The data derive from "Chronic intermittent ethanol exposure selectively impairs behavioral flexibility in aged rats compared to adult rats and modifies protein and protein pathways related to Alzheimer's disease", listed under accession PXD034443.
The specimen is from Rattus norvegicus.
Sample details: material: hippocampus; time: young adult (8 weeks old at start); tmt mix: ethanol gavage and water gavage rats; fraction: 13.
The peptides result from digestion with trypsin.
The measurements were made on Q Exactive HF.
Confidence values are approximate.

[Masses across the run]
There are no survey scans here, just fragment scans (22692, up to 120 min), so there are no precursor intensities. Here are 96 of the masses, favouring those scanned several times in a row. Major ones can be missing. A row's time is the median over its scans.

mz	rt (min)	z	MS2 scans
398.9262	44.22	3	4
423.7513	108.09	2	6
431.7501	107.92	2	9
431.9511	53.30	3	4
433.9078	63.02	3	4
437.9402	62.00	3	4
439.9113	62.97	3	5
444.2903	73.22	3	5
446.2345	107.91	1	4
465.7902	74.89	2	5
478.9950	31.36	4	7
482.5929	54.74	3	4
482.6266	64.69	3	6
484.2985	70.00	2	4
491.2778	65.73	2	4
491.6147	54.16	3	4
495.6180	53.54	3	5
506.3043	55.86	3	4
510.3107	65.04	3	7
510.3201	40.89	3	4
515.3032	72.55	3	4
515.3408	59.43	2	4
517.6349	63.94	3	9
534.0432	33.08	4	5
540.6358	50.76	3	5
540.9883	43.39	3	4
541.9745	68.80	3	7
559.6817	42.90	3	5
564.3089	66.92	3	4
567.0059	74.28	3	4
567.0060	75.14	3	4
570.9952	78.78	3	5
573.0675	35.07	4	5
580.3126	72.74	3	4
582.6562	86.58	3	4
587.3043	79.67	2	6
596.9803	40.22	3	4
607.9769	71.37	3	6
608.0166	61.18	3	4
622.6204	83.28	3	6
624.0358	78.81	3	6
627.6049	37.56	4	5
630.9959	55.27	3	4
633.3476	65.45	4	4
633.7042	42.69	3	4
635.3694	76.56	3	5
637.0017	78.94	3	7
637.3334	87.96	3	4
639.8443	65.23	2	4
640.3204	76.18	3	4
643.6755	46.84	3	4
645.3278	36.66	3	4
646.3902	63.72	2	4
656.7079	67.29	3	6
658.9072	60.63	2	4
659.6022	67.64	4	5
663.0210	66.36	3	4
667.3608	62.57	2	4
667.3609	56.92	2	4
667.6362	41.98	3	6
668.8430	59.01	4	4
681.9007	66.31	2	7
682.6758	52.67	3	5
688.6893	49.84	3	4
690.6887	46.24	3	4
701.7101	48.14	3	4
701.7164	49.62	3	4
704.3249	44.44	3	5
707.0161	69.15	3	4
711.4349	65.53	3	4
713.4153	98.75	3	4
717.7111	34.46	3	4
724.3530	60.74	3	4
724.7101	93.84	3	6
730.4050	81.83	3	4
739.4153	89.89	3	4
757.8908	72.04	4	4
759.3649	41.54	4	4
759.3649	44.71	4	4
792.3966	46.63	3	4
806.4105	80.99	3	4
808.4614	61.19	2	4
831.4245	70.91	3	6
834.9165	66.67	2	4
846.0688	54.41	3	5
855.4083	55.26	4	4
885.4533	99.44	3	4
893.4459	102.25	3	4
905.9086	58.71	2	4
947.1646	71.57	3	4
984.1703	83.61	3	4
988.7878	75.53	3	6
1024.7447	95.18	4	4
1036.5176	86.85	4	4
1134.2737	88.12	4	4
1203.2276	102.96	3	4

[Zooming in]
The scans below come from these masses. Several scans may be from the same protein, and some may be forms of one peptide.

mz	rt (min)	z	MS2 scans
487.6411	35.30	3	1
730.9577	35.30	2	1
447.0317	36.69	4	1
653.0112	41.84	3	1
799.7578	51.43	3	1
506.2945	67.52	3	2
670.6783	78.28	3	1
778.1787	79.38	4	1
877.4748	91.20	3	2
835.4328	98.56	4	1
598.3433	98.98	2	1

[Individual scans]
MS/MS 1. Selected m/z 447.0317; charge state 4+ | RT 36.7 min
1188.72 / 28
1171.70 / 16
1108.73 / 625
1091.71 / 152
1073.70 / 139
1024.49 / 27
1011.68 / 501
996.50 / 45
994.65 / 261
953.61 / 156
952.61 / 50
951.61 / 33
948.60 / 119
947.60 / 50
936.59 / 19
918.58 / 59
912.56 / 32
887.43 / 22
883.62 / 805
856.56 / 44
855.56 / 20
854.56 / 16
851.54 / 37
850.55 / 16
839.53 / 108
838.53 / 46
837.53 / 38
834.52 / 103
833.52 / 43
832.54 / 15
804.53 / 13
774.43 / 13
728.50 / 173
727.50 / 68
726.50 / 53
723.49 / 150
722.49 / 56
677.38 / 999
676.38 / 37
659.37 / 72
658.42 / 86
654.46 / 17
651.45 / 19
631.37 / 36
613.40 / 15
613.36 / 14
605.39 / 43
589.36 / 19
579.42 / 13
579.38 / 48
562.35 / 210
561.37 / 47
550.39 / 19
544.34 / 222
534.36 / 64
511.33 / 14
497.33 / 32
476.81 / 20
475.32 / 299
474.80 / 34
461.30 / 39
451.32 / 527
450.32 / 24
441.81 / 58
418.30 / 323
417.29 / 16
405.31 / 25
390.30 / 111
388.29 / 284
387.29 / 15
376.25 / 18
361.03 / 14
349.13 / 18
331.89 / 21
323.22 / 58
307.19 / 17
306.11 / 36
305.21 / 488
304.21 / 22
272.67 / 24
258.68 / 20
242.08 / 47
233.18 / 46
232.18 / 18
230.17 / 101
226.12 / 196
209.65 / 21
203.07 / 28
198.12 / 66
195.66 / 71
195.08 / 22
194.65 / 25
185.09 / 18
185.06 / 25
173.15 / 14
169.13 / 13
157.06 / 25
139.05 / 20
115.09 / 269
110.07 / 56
Possible identities:
1. [+304.2071]-LGSDPQK[+304.2071]K[+304.2071] (0.99)
Peak annotations: SD-H2O internal 185.06; PQ-CO internal 198.12; SD internal 203.07; PQ internal 226.12; cleaved tag 305.21; a1 390.30; b1 418.30; y1 451.32; b2 475.32; a3 534.36; b3-H2O 544.34; QK[+304.2071] internal 561.37; b3 562.35; PQK[+304.2071] internal 658.42; b4-H2O 659.37; b4 677.38; b5 774.43; y2 883.62; y3-NH3 994.65; y3 1011.68; y4-NH3 1091.71; y4 1108.73

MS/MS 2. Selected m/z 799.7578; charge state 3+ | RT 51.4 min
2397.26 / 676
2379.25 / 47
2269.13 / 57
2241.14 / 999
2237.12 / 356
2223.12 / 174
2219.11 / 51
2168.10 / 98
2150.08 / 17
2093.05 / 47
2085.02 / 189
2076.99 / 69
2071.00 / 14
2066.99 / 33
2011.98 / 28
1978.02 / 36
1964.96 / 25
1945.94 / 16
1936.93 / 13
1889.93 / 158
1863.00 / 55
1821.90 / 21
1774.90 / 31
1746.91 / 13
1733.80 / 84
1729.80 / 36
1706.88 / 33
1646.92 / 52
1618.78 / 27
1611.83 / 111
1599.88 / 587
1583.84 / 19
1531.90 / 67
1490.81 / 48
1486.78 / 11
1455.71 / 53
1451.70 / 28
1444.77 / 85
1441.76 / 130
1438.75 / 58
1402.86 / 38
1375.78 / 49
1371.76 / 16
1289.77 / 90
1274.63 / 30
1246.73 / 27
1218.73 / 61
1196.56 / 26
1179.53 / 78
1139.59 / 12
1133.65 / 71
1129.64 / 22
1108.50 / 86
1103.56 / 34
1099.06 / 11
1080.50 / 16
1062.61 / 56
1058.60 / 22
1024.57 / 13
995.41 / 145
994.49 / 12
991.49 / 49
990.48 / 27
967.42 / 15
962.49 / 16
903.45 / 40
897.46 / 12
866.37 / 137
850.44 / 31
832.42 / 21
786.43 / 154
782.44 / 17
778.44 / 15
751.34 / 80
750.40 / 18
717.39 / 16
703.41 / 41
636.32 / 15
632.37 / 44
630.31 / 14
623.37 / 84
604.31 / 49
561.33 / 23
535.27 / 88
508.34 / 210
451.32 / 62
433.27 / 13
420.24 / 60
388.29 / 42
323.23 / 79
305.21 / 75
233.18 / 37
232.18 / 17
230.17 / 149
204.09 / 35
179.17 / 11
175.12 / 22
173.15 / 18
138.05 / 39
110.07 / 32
Possible identities:
1. [+304.2071]-DDTDDEIAK[+304.2071]YDGK[+304.2071] (0.99)
Peak annotations: cleaved tag 305.21; b1 420.24; y1 451.32; y2 508.34; b2 535.27; y3 623.37; b3 636.32; b4 751.34; AK[+304.2071]YD internal 782.44; y4 786.43; b5 866.37; a6 967.42; b6 995.41; a7 1080.50; b7 1108.50; b8 1179.53; y5 1218.73; y6 1289.77; y7 1402.86; y8 1531.90; a9 1583.84; b9 1611.83; y9 1646.92; a10 1746.91; b10 1774.90; y11 1863.00; b11 1889.93; y12 1978.02; precursor 2397.26

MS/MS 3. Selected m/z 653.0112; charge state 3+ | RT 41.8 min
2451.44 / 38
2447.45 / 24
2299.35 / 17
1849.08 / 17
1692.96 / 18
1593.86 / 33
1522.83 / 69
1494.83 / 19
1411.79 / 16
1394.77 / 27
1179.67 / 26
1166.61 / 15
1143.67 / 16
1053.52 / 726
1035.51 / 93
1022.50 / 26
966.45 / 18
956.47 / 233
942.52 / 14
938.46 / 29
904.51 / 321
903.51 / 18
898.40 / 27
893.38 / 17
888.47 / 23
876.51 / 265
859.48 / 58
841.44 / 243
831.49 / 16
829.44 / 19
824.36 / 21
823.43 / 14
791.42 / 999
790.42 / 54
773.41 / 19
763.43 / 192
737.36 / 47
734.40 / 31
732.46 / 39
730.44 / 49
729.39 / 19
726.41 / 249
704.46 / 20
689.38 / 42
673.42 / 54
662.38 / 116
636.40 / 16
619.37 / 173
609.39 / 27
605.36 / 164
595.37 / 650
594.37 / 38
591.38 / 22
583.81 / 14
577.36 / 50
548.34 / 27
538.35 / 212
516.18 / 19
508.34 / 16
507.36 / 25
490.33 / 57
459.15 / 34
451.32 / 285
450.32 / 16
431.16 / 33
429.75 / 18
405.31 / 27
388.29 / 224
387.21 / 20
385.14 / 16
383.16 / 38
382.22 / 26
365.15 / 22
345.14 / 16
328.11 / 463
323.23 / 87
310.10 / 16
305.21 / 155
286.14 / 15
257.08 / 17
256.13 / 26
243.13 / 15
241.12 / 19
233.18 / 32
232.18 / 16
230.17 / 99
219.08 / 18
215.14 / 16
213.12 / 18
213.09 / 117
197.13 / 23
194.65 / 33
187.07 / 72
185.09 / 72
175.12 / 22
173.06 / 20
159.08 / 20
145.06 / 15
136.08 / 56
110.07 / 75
Possible identities:
1. GDK[+304.2071]GEIPDDMGSK[+304.2071] (0.99)
Peak annotations: a2 145.06; GE-CO internal 159.08; b2 173.06; PD-CO internal 185.09; GE internal 187.07; PD internal 213.09; EI-CO internal 215.14; EI internal 243.13; cleaved tag 305.21; PDD internal 328.11; b5-H2O²⁺ 387.21; y1 451.32; PDDM internal 459.15; K[+304.2071]G internal 490.33; PDDMG internal 516.18; y2 538.35; DK[+304.2071] internal 548.34; a3 577.36; y8²⁺ 583.81; y3 595.37; b3 605.36; K[+304.2071]GE internal 619.37; b4 662.38; y4 726.41; K[+304.2071]GEI internal 732.46; DK[+304.2071]GE internal 734.40; a5 763.43; b5-H2O 773.41; b5 791.42; y5-H2O 823.43; y5 841.44; a6 876.51; b6 904.51; y6-H2O 938.46; y6 956.47; y7-H2O 1035.51; y7 1053.52; y8 1166.61

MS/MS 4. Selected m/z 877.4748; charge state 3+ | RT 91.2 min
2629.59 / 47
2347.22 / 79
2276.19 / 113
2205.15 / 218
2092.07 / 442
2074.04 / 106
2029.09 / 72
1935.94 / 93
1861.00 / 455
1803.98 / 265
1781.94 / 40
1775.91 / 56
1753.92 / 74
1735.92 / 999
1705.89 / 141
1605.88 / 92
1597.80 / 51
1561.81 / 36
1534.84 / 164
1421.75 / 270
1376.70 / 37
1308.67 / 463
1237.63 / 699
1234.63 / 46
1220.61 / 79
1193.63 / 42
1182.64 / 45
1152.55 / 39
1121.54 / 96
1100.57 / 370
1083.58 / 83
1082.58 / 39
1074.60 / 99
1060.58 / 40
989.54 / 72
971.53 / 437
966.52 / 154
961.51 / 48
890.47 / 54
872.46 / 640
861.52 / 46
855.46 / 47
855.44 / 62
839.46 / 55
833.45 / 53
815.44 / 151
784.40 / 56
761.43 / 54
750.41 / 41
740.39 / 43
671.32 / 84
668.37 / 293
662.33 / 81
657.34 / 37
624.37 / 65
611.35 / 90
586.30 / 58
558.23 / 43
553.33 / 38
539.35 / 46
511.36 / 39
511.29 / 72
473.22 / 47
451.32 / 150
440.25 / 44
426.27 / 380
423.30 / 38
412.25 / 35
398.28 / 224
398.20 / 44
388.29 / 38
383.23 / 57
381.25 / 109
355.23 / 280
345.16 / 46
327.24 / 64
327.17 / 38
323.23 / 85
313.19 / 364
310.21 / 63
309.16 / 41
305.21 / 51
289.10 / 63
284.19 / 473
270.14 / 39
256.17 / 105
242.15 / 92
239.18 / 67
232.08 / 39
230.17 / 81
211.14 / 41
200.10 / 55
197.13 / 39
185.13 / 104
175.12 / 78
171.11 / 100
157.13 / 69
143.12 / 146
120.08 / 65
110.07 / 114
Possible identities:
1. GLIAAIC[+57.0215]AGPTALLAHEVGFGC[+57.0215]K[+304.2071] (0.99)
Peak annotations: imm(H) 110.07; imm(F) 120.08; a2 143.12; IA-CO internal 157.13; b2 171.11; IA internal 185.13; C[+57.0215]A internal 232.08; IAA internal 256.17; PTA internal 270.14; b3 284.19; C[+57.0215]AG internal 289.10; cleaved tag 305.21; AGPT internal 327.17; a4 327.24; AIC[+57.0215] internal 345.16; b4 355.23; PTAL internal 383.23; a5 398.28; b5 426.27; y1 451.32; a6 511.36; b6 539.35; y2 611.35; y3 668.37; y4 815.44; y5-NH3 855.44; y5 872.46; y16²⁺ 966.52; y6 971.53; y7 1100.57; y8-NH3 1220.61; y8 1237.63; y9 1308.67; y10 1421.75; y11 1534.84; y12 1605.88; y14 1803.98; y15 1861.00; y17-H2O 2074.04; y17 2092.07; y18 2205.15; y19 2276.19; y20 2347.22

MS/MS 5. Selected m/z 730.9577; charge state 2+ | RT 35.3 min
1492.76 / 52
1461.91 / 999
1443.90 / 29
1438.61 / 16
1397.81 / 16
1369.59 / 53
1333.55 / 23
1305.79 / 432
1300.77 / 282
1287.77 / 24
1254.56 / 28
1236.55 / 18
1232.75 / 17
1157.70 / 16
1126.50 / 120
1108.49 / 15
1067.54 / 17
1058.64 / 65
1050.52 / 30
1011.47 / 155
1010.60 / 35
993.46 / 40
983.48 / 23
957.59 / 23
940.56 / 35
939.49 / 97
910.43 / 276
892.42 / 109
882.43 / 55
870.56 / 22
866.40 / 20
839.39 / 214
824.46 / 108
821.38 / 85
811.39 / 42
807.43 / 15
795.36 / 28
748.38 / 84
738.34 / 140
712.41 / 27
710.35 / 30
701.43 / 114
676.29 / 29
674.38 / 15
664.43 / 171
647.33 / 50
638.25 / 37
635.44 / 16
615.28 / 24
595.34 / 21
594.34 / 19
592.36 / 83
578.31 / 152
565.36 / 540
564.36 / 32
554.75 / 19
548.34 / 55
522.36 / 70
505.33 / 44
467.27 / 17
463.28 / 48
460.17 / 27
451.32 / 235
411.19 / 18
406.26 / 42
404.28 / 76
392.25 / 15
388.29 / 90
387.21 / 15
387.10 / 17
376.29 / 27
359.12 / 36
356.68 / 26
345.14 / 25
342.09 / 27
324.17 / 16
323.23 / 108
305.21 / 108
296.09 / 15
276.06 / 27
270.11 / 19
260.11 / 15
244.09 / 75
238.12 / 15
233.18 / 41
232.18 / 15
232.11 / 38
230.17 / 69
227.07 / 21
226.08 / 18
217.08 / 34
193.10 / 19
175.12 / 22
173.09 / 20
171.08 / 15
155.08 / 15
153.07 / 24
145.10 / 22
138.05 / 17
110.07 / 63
Possible identities:
1. [+304.2071]-VTSHPLAK[+304.2071] (0.90)
Peak annotations: imm(H) 110.07; cleaved tag 305.21; a1 376.29; b1 404.28; y1 451.32; b2 505.33; y2 522.36; a3 564.36; b3 592.36; y3 635.44; b7 1010.60

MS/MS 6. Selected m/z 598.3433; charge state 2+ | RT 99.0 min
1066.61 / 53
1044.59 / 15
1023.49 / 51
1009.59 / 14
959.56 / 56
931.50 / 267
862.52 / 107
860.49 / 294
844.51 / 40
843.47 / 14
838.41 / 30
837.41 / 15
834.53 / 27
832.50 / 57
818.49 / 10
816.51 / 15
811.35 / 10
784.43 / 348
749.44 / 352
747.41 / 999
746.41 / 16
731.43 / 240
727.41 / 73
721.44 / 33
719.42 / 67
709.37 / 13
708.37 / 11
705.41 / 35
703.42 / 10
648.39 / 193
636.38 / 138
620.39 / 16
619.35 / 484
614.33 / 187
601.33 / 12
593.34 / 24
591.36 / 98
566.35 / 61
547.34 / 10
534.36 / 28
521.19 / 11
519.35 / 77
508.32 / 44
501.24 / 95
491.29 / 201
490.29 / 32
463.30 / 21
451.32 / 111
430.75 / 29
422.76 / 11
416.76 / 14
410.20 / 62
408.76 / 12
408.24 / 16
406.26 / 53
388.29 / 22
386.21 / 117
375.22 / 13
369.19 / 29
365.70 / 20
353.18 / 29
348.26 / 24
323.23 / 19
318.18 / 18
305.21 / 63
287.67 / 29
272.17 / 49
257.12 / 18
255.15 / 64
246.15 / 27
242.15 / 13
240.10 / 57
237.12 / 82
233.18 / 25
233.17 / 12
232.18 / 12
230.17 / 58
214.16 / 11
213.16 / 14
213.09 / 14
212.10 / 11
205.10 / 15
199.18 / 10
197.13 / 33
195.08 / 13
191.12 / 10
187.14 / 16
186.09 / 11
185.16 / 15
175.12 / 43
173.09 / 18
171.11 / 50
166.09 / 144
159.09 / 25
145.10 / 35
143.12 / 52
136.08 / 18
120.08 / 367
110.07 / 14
Possible identities:
1. [+304.2071]-WQQIVAF (0.95)
Peak annotations: imm(F) 120.08; VA-CO internal 143.12; imm(W) 159.09; y1 166.09; VA internal 171.11; IV-CO internal 185.16; IV internal 213.16; QI-CO internal 214.16; y2 237.12; QI internal 242.15; QQ internal 257.12; cleaved tag 305.21; y3-H2O 318.18; a1 463.30; b1 491.29; a2 591.36; b2 619.35; a3 719.42; b3 747.41; a4 832.50; b4-NH3 843.47; b4 860.49; b5 959.56

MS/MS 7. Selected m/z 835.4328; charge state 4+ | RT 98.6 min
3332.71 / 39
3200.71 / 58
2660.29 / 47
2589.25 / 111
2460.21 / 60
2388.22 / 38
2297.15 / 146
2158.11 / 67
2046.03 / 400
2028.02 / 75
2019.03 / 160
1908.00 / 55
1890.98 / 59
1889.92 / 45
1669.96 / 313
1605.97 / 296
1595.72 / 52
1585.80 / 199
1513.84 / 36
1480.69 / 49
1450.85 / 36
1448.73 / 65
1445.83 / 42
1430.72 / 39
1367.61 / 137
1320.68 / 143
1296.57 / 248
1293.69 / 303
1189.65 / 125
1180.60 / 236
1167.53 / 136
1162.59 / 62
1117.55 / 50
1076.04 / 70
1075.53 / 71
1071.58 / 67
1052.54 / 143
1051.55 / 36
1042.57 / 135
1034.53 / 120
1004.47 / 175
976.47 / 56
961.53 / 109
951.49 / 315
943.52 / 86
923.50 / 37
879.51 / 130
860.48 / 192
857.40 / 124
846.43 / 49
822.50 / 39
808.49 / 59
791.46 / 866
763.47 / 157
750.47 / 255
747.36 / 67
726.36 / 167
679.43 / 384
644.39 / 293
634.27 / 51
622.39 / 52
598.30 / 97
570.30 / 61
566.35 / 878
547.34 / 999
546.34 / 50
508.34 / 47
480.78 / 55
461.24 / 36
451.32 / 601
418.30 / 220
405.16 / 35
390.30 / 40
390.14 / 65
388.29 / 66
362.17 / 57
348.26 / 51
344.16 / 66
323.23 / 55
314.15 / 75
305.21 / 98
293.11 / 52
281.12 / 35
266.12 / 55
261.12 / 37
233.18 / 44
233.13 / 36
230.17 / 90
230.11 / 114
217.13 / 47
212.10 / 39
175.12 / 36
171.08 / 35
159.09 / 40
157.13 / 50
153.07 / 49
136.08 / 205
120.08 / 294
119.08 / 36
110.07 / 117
Possible identities:
1. [+304.2071]-LEPFC[+57.0215]TQLPYTVHQMFYEALDK[+304.2071] (0.99)
Peak annotations: imm(H) 110.07; imm(F) 120.08; imm(Y) 136.08; TQ-H2O internal 212.10; TQ internal 230.11; PY-CO internal 233.13; PY internal 261.12; HQ internal 266.12; YE internal 293.11; cleaved tag 305.21; PYT-H2O internal 344.16; PYT internal 362.17; C[+57.0215]TQ internal 390.14; a1 390.30; PFC[+57.0215] internal 405.16; b1 418.30; y1 451.32; PYTV internal 461.24; b2 547.34; y2 566.35; PYTVH internal 598.30; PFC[+57.0215]TQ internal 634.27; b3 644.39; y3 679.43; PYTVHQ internal 726.36; y4 750.47; a4 763.47; b4 791.46; y5 879.51; a5 923.50; b5 951.49; b6-H2O 1034.53; y6 1042.57; b6 1052.54; b7-H2O 1162.59; b7 1180.60; y7 1189.65; b8 1293.69; y8 1320.68; y9 1448.73; y10 1585.80; b13 1890.98; b14 2019.03; y14-H2O 2028.02; y14 2046.03; b16 2297.15; y17 2388.22; b17 2460.21; b18 2589.25; b19 2660.29

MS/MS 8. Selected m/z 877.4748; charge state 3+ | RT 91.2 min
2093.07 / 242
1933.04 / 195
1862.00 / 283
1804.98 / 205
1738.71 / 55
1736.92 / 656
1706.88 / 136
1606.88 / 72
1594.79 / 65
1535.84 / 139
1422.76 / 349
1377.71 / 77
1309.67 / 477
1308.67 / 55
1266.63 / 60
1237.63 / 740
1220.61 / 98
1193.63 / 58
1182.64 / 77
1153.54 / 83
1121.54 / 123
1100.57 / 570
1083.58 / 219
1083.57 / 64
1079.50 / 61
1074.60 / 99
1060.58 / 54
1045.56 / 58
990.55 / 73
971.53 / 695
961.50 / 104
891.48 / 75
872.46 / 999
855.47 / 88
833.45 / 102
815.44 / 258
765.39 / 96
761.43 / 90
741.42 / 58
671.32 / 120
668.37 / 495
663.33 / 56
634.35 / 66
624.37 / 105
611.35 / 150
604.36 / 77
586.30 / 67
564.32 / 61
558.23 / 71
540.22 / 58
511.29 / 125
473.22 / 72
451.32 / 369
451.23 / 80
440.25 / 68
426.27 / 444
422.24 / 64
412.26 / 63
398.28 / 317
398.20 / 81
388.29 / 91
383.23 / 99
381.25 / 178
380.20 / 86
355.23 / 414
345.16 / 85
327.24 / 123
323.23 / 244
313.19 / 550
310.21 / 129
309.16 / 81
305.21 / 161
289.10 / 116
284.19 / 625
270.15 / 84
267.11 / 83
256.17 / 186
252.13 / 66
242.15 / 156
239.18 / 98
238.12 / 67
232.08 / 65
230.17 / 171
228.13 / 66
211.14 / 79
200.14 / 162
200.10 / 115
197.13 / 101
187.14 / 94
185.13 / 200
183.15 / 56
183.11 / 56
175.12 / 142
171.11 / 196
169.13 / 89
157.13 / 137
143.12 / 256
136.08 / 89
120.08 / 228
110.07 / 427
Same precursor as scan 4 and at about the same time. Recurring here: that scan's y2, y3, y4, y5, y6, y7, y8 and y9.
Possible identities:
1. GLIAAIC[+57.0215]AGPTALLAHEVGFGC[+57.0215]K[+304.2071] (0.99)
Peak annotations: imm(H) 110.07; imm(F) 120.08; a2 143.12; IA-CO internal 157.13; b2 171.11; IA internal 185.13; C[+57.0215]A internal 232.08; PTA-H2O internal 252.13; IAA internal 256.17; HE internal 267.11; PTA internal 270.15; b3 284.19; C[+57.0215]AG internal 289.10; cleaved tag 305.21; a4 327.24; AIC[+57.0215] internal 345.16; b4 355.23; PTAL internal 383.23; a5 398.28; b5 426.27; LAHE internal 451.23; y1 451.32; y2 611.35; y3 668.37; y4 815.44; y5 872.46; y6 971.53; y7 1100.57; y8-NH3 1220.61; y8 1237.63; y9 1308.67

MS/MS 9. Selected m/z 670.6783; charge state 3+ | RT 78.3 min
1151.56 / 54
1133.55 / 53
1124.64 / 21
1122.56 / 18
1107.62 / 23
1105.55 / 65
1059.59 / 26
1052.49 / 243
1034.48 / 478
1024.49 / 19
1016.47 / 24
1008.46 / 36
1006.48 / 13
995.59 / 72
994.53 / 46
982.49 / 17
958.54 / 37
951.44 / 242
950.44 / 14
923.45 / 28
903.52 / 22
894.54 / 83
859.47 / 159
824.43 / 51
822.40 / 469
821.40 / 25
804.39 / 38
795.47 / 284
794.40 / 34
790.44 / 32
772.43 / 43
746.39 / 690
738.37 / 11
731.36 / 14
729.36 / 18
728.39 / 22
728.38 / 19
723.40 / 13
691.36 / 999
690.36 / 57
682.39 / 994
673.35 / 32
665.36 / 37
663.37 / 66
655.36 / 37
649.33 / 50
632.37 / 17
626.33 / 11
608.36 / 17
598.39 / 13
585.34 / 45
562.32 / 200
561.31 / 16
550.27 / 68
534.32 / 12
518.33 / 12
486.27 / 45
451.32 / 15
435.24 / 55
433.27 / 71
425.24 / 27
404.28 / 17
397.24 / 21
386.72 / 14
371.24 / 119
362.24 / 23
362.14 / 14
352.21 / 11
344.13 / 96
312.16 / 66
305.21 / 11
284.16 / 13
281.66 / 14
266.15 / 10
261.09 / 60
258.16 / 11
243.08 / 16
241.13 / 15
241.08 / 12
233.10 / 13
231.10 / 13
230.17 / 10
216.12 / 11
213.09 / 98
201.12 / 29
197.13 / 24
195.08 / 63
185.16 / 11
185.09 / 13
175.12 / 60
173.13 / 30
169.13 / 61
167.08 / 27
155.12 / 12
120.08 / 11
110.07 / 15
Possible identities:
1. [+304.2071]-GAEEMETVIPVDIM[+15.9949]R (0.99)
Peak annotations: PV-CO internal 169.13; TV-CO internal 173.13; y1 175.12; PV internal 197.13; TV internal 201.12; ET-H2O internal 213.09; ET internal 231.10; EM-CO internal 233.10; EM-H2O internal 243.08; y2-CH4SO 258.16; EM internal 261.09; cleaved tag 305.21; PVD internal 312.16; MET-H2O internal 344.13; MET internal 362.14; b1 362.24; y3-CH4SO 371.24; IPVD internal 425.24; b2 433.27; y3 435.24; y4-CH4SO 486.27; a3 534.32; y4 550.27; b3 562.32; y5-CH4SO 585.34; y5 649.33; a4 663.37; b4-H2O 673.35; y6-CH4SO 682.39; b4 691.36; y6-H2O 728.38; y6-NH3 729.36; y6 746.39; a5 794.40; y7-CH4SO 795.47; b5-H2O 804.39; b5 822.40; y7 859.47; y8-CH4SO 894.54; a6 923.45; b6 951.44; y8 958.54; y9-CH4SO 995.59; a7 1024.49; b7-H2O 1034.48; b7 1052.49; y9 1059.59; y10-CH4SO 1124.64; b8-H2O 1133.55; b8 1151.56

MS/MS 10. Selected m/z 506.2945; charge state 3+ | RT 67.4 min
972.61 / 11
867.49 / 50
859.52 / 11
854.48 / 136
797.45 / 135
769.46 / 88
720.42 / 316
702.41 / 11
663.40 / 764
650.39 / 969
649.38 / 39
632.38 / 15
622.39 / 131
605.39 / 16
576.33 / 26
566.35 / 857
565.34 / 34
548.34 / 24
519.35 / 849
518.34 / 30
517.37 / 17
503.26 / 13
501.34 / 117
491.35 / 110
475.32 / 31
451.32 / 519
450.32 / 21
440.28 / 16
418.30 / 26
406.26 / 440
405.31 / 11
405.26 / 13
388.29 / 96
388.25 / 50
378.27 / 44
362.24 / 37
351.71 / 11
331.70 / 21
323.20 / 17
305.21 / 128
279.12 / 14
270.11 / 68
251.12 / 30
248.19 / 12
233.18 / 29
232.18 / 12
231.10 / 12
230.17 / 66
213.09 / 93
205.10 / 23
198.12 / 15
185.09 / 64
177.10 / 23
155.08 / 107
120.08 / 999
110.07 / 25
Possible identities:
1. [+304.2071]-TIMFGPDK[+304.2071] (0.99)
Peak annotations: imm(F) 120.08; GP internal 155.08; FG-CO internal 177.10; PD-CO internal 185.09; FG internal 205.10; PD internal 213.09; MF-CO internal 251.12; GPD internal 270.11; MF internal 279.12; cleaved tag 305.21; y3-H2O²⁺ 323.20; y4-H2O²⁺ 351.71; a1 378.27; b1 406.26; y1 451.32; a2 491.35; b2-H2O 501.34; b2 519.35; y2-H2O 548.34; y2 566.35; a3 622.39; b3-H2O 632.38; b3 650.39; y3 663.40; y4-H2O 702.41; y4 720.42; a4 769.46; b4 797.45; b5 854.48; y5 867.49

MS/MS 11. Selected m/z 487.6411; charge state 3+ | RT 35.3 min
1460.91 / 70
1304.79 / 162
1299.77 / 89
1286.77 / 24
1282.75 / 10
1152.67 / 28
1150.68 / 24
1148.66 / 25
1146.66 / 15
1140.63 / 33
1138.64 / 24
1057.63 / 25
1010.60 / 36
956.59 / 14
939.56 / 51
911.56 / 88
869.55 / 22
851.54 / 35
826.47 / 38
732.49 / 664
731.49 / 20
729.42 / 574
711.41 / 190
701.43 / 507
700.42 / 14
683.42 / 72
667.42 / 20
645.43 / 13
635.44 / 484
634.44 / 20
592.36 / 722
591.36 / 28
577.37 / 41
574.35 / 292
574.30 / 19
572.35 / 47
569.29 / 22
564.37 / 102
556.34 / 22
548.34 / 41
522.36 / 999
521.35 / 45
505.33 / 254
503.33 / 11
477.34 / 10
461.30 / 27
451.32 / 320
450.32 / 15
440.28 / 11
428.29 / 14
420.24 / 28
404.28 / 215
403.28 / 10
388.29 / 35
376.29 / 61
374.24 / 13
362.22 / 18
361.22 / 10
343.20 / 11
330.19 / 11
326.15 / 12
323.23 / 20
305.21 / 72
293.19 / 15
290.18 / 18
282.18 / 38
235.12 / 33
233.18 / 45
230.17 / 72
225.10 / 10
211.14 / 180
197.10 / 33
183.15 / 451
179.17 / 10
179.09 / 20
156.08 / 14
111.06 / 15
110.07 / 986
The same neutral mass as scan 5, at another charge and at about the same time. Recurring here: scan 5's b1, b2, b3, b7, y1, y2 and y3.
Possible identities:
1. [+304.2071]-VTSHPLAK[+304.2071] (0.99)
Peak annotations: imm(H) 110.07; PL-CO internal 183.15; SH-CO internal 197.10; PL internal 211.14; SH internal 225.10; HP internal 235.12; PLA internal 282.18; cleaved tag 305.21; TSH internal 326.15; a1 376.29; b1 404.28; y1 451.32; a2 477.34; b2 505.33; y2 522.36; a3 564.37; b3-H2O 574.35; b3 592.36; y3 635.44; a4 701.43; b4-H2O 711.41; b4 729.42; y4 732.49; b5 826.47; y5 869.55; a6 911.56; b6 939.56; y6 956.59; b7 1010.60; y7 1057.63; precursor 1460.91

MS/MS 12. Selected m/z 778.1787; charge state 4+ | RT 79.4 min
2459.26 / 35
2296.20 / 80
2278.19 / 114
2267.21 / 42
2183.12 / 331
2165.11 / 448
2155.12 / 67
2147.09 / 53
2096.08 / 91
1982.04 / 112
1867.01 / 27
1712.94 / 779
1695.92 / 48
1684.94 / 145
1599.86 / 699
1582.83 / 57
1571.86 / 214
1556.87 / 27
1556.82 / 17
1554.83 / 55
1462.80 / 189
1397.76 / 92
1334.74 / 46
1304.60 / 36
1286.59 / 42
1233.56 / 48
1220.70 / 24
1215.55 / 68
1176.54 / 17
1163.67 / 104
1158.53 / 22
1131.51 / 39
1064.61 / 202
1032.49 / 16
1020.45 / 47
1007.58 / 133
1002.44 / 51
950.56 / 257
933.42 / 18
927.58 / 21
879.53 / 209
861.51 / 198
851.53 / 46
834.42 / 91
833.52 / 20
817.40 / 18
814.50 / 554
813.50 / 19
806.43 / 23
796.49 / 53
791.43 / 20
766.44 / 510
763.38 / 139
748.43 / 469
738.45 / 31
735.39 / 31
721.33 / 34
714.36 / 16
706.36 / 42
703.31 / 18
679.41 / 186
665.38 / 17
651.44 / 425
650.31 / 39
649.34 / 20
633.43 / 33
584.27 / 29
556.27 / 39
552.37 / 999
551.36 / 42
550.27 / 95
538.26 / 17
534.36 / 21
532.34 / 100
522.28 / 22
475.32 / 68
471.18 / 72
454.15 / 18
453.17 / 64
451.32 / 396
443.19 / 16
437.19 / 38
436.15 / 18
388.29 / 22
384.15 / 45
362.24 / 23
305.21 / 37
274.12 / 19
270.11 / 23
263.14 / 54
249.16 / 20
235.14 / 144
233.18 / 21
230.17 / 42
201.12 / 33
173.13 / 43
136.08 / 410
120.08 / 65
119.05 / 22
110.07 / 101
Possible identities:
1. [+304.2071]-GLGFSIAGGVGNQHIPGDNSIYVTK[+304.2071] (0.99)
Peak annotations: imm(H) 110.07; imm(F) 120.08; imm(Y) 136.08; SI-CO internal 173.13; SI internal 201.12; YV-CO internal 235.14; YV internal 263.14; PGD internal 270.11; cleaved tag 305.21; b1 362.24; PGDN internal 384.15; GNQH internal 437.19; y1 451.32; PGDNS internal 471.18; b2 475.32; b3 532.34; y2-H2O 534.36; y2 552.37; PGDNSI internal 584.27; y3-H2O 633.43; y3 651.44; b4 679.41; a5 738.45; b5-H2O 748.43; b5 766.44; b14-H2O²⁺ 791.43; y4-H2O 796.49; y4 814.50; a6 851.53; b6-H2O 861.51; b6 879.53; y5 927.58; b7 950.56; b8 1007.58; b9 1064.61; b10 1163.67; b11 1220.70; b12 1334.74; y10 1397.76; b13 1462.80; a14 1571.86; b14-NH3 1582.83; b14 1599.86; a15 1684.94; b15-NH3 1695.92; b15 1712.94; b17 1867.01; b18 1982.04; b19 2096.08; a20 2155.12; b20-H2O 2165.11; b20 2183.12; b21-H2O 2278.19; b21 2296.20; b22 2459.26

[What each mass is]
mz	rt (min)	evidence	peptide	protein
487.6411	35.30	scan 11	[+304.2071]-VTSHPLAK[+304.2071]	Park7
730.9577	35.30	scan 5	[+304.2071]-VTSHPLAK[+304.2071]	Park7
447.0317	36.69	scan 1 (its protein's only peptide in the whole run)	[+304.2071]-LGSDPQK[+304.2071]K[+304.2071]	Cndp2 (rests on one peptide)
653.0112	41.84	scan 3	GDK[+304.2071]GEIPDDMGSK[+304.2071]	Dlg1
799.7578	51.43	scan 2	[+304.2071]-DDTDDEIAK[+304.2071]YDGK[+304.2071]	Canx
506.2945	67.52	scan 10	[+304.2071]-TIMFGPDK[+304.2071]	Canx
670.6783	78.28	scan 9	[+304.2071]-GAEEMETVIPVDIM[+15.9949]R	Park7
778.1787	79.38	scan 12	[+304.2071]-GLGFSIAGGVGNQHIPGDNSIYVTK[+304.2071]	Dlg1 (or a close relative)
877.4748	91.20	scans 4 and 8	GLIAAIC[+57.0215]AGPTALLAHEVGFGC[+57.0215]K[+304.2071]	Park7
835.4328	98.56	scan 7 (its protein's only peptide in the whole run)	[+304.2071]-LEPFC[+57.0215]TQLPYTVHQMFYEALDK[+304.2071]	Acsbg1 (rests on one peptide)
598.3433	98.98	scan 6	[+304.2071]-WQQIVAF	Dlg1

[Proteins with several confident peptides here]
- Scans 2 and 10: 2 peptides of Calnexin (Canx, P35565). These scans cover residues 92-104 and 187-194 of its 591 residues.
- Scans 3, 6 and 12: 3 peptides of Discs large MAGUK scaffold protein 1 (Dlg1, A0A8I6GMS2). These scans cover residues 53-59, 245-269 and 583-595 of its 834 residues. 1 of the peptides could also come from a close relative.
- Scans 4, 5, 8, 9 and 11: 3 peptides of Parkinson disease protein 7 homolog (Park7, O88767). These scans cover residues 13-27 and 100-130 of its 189 residues.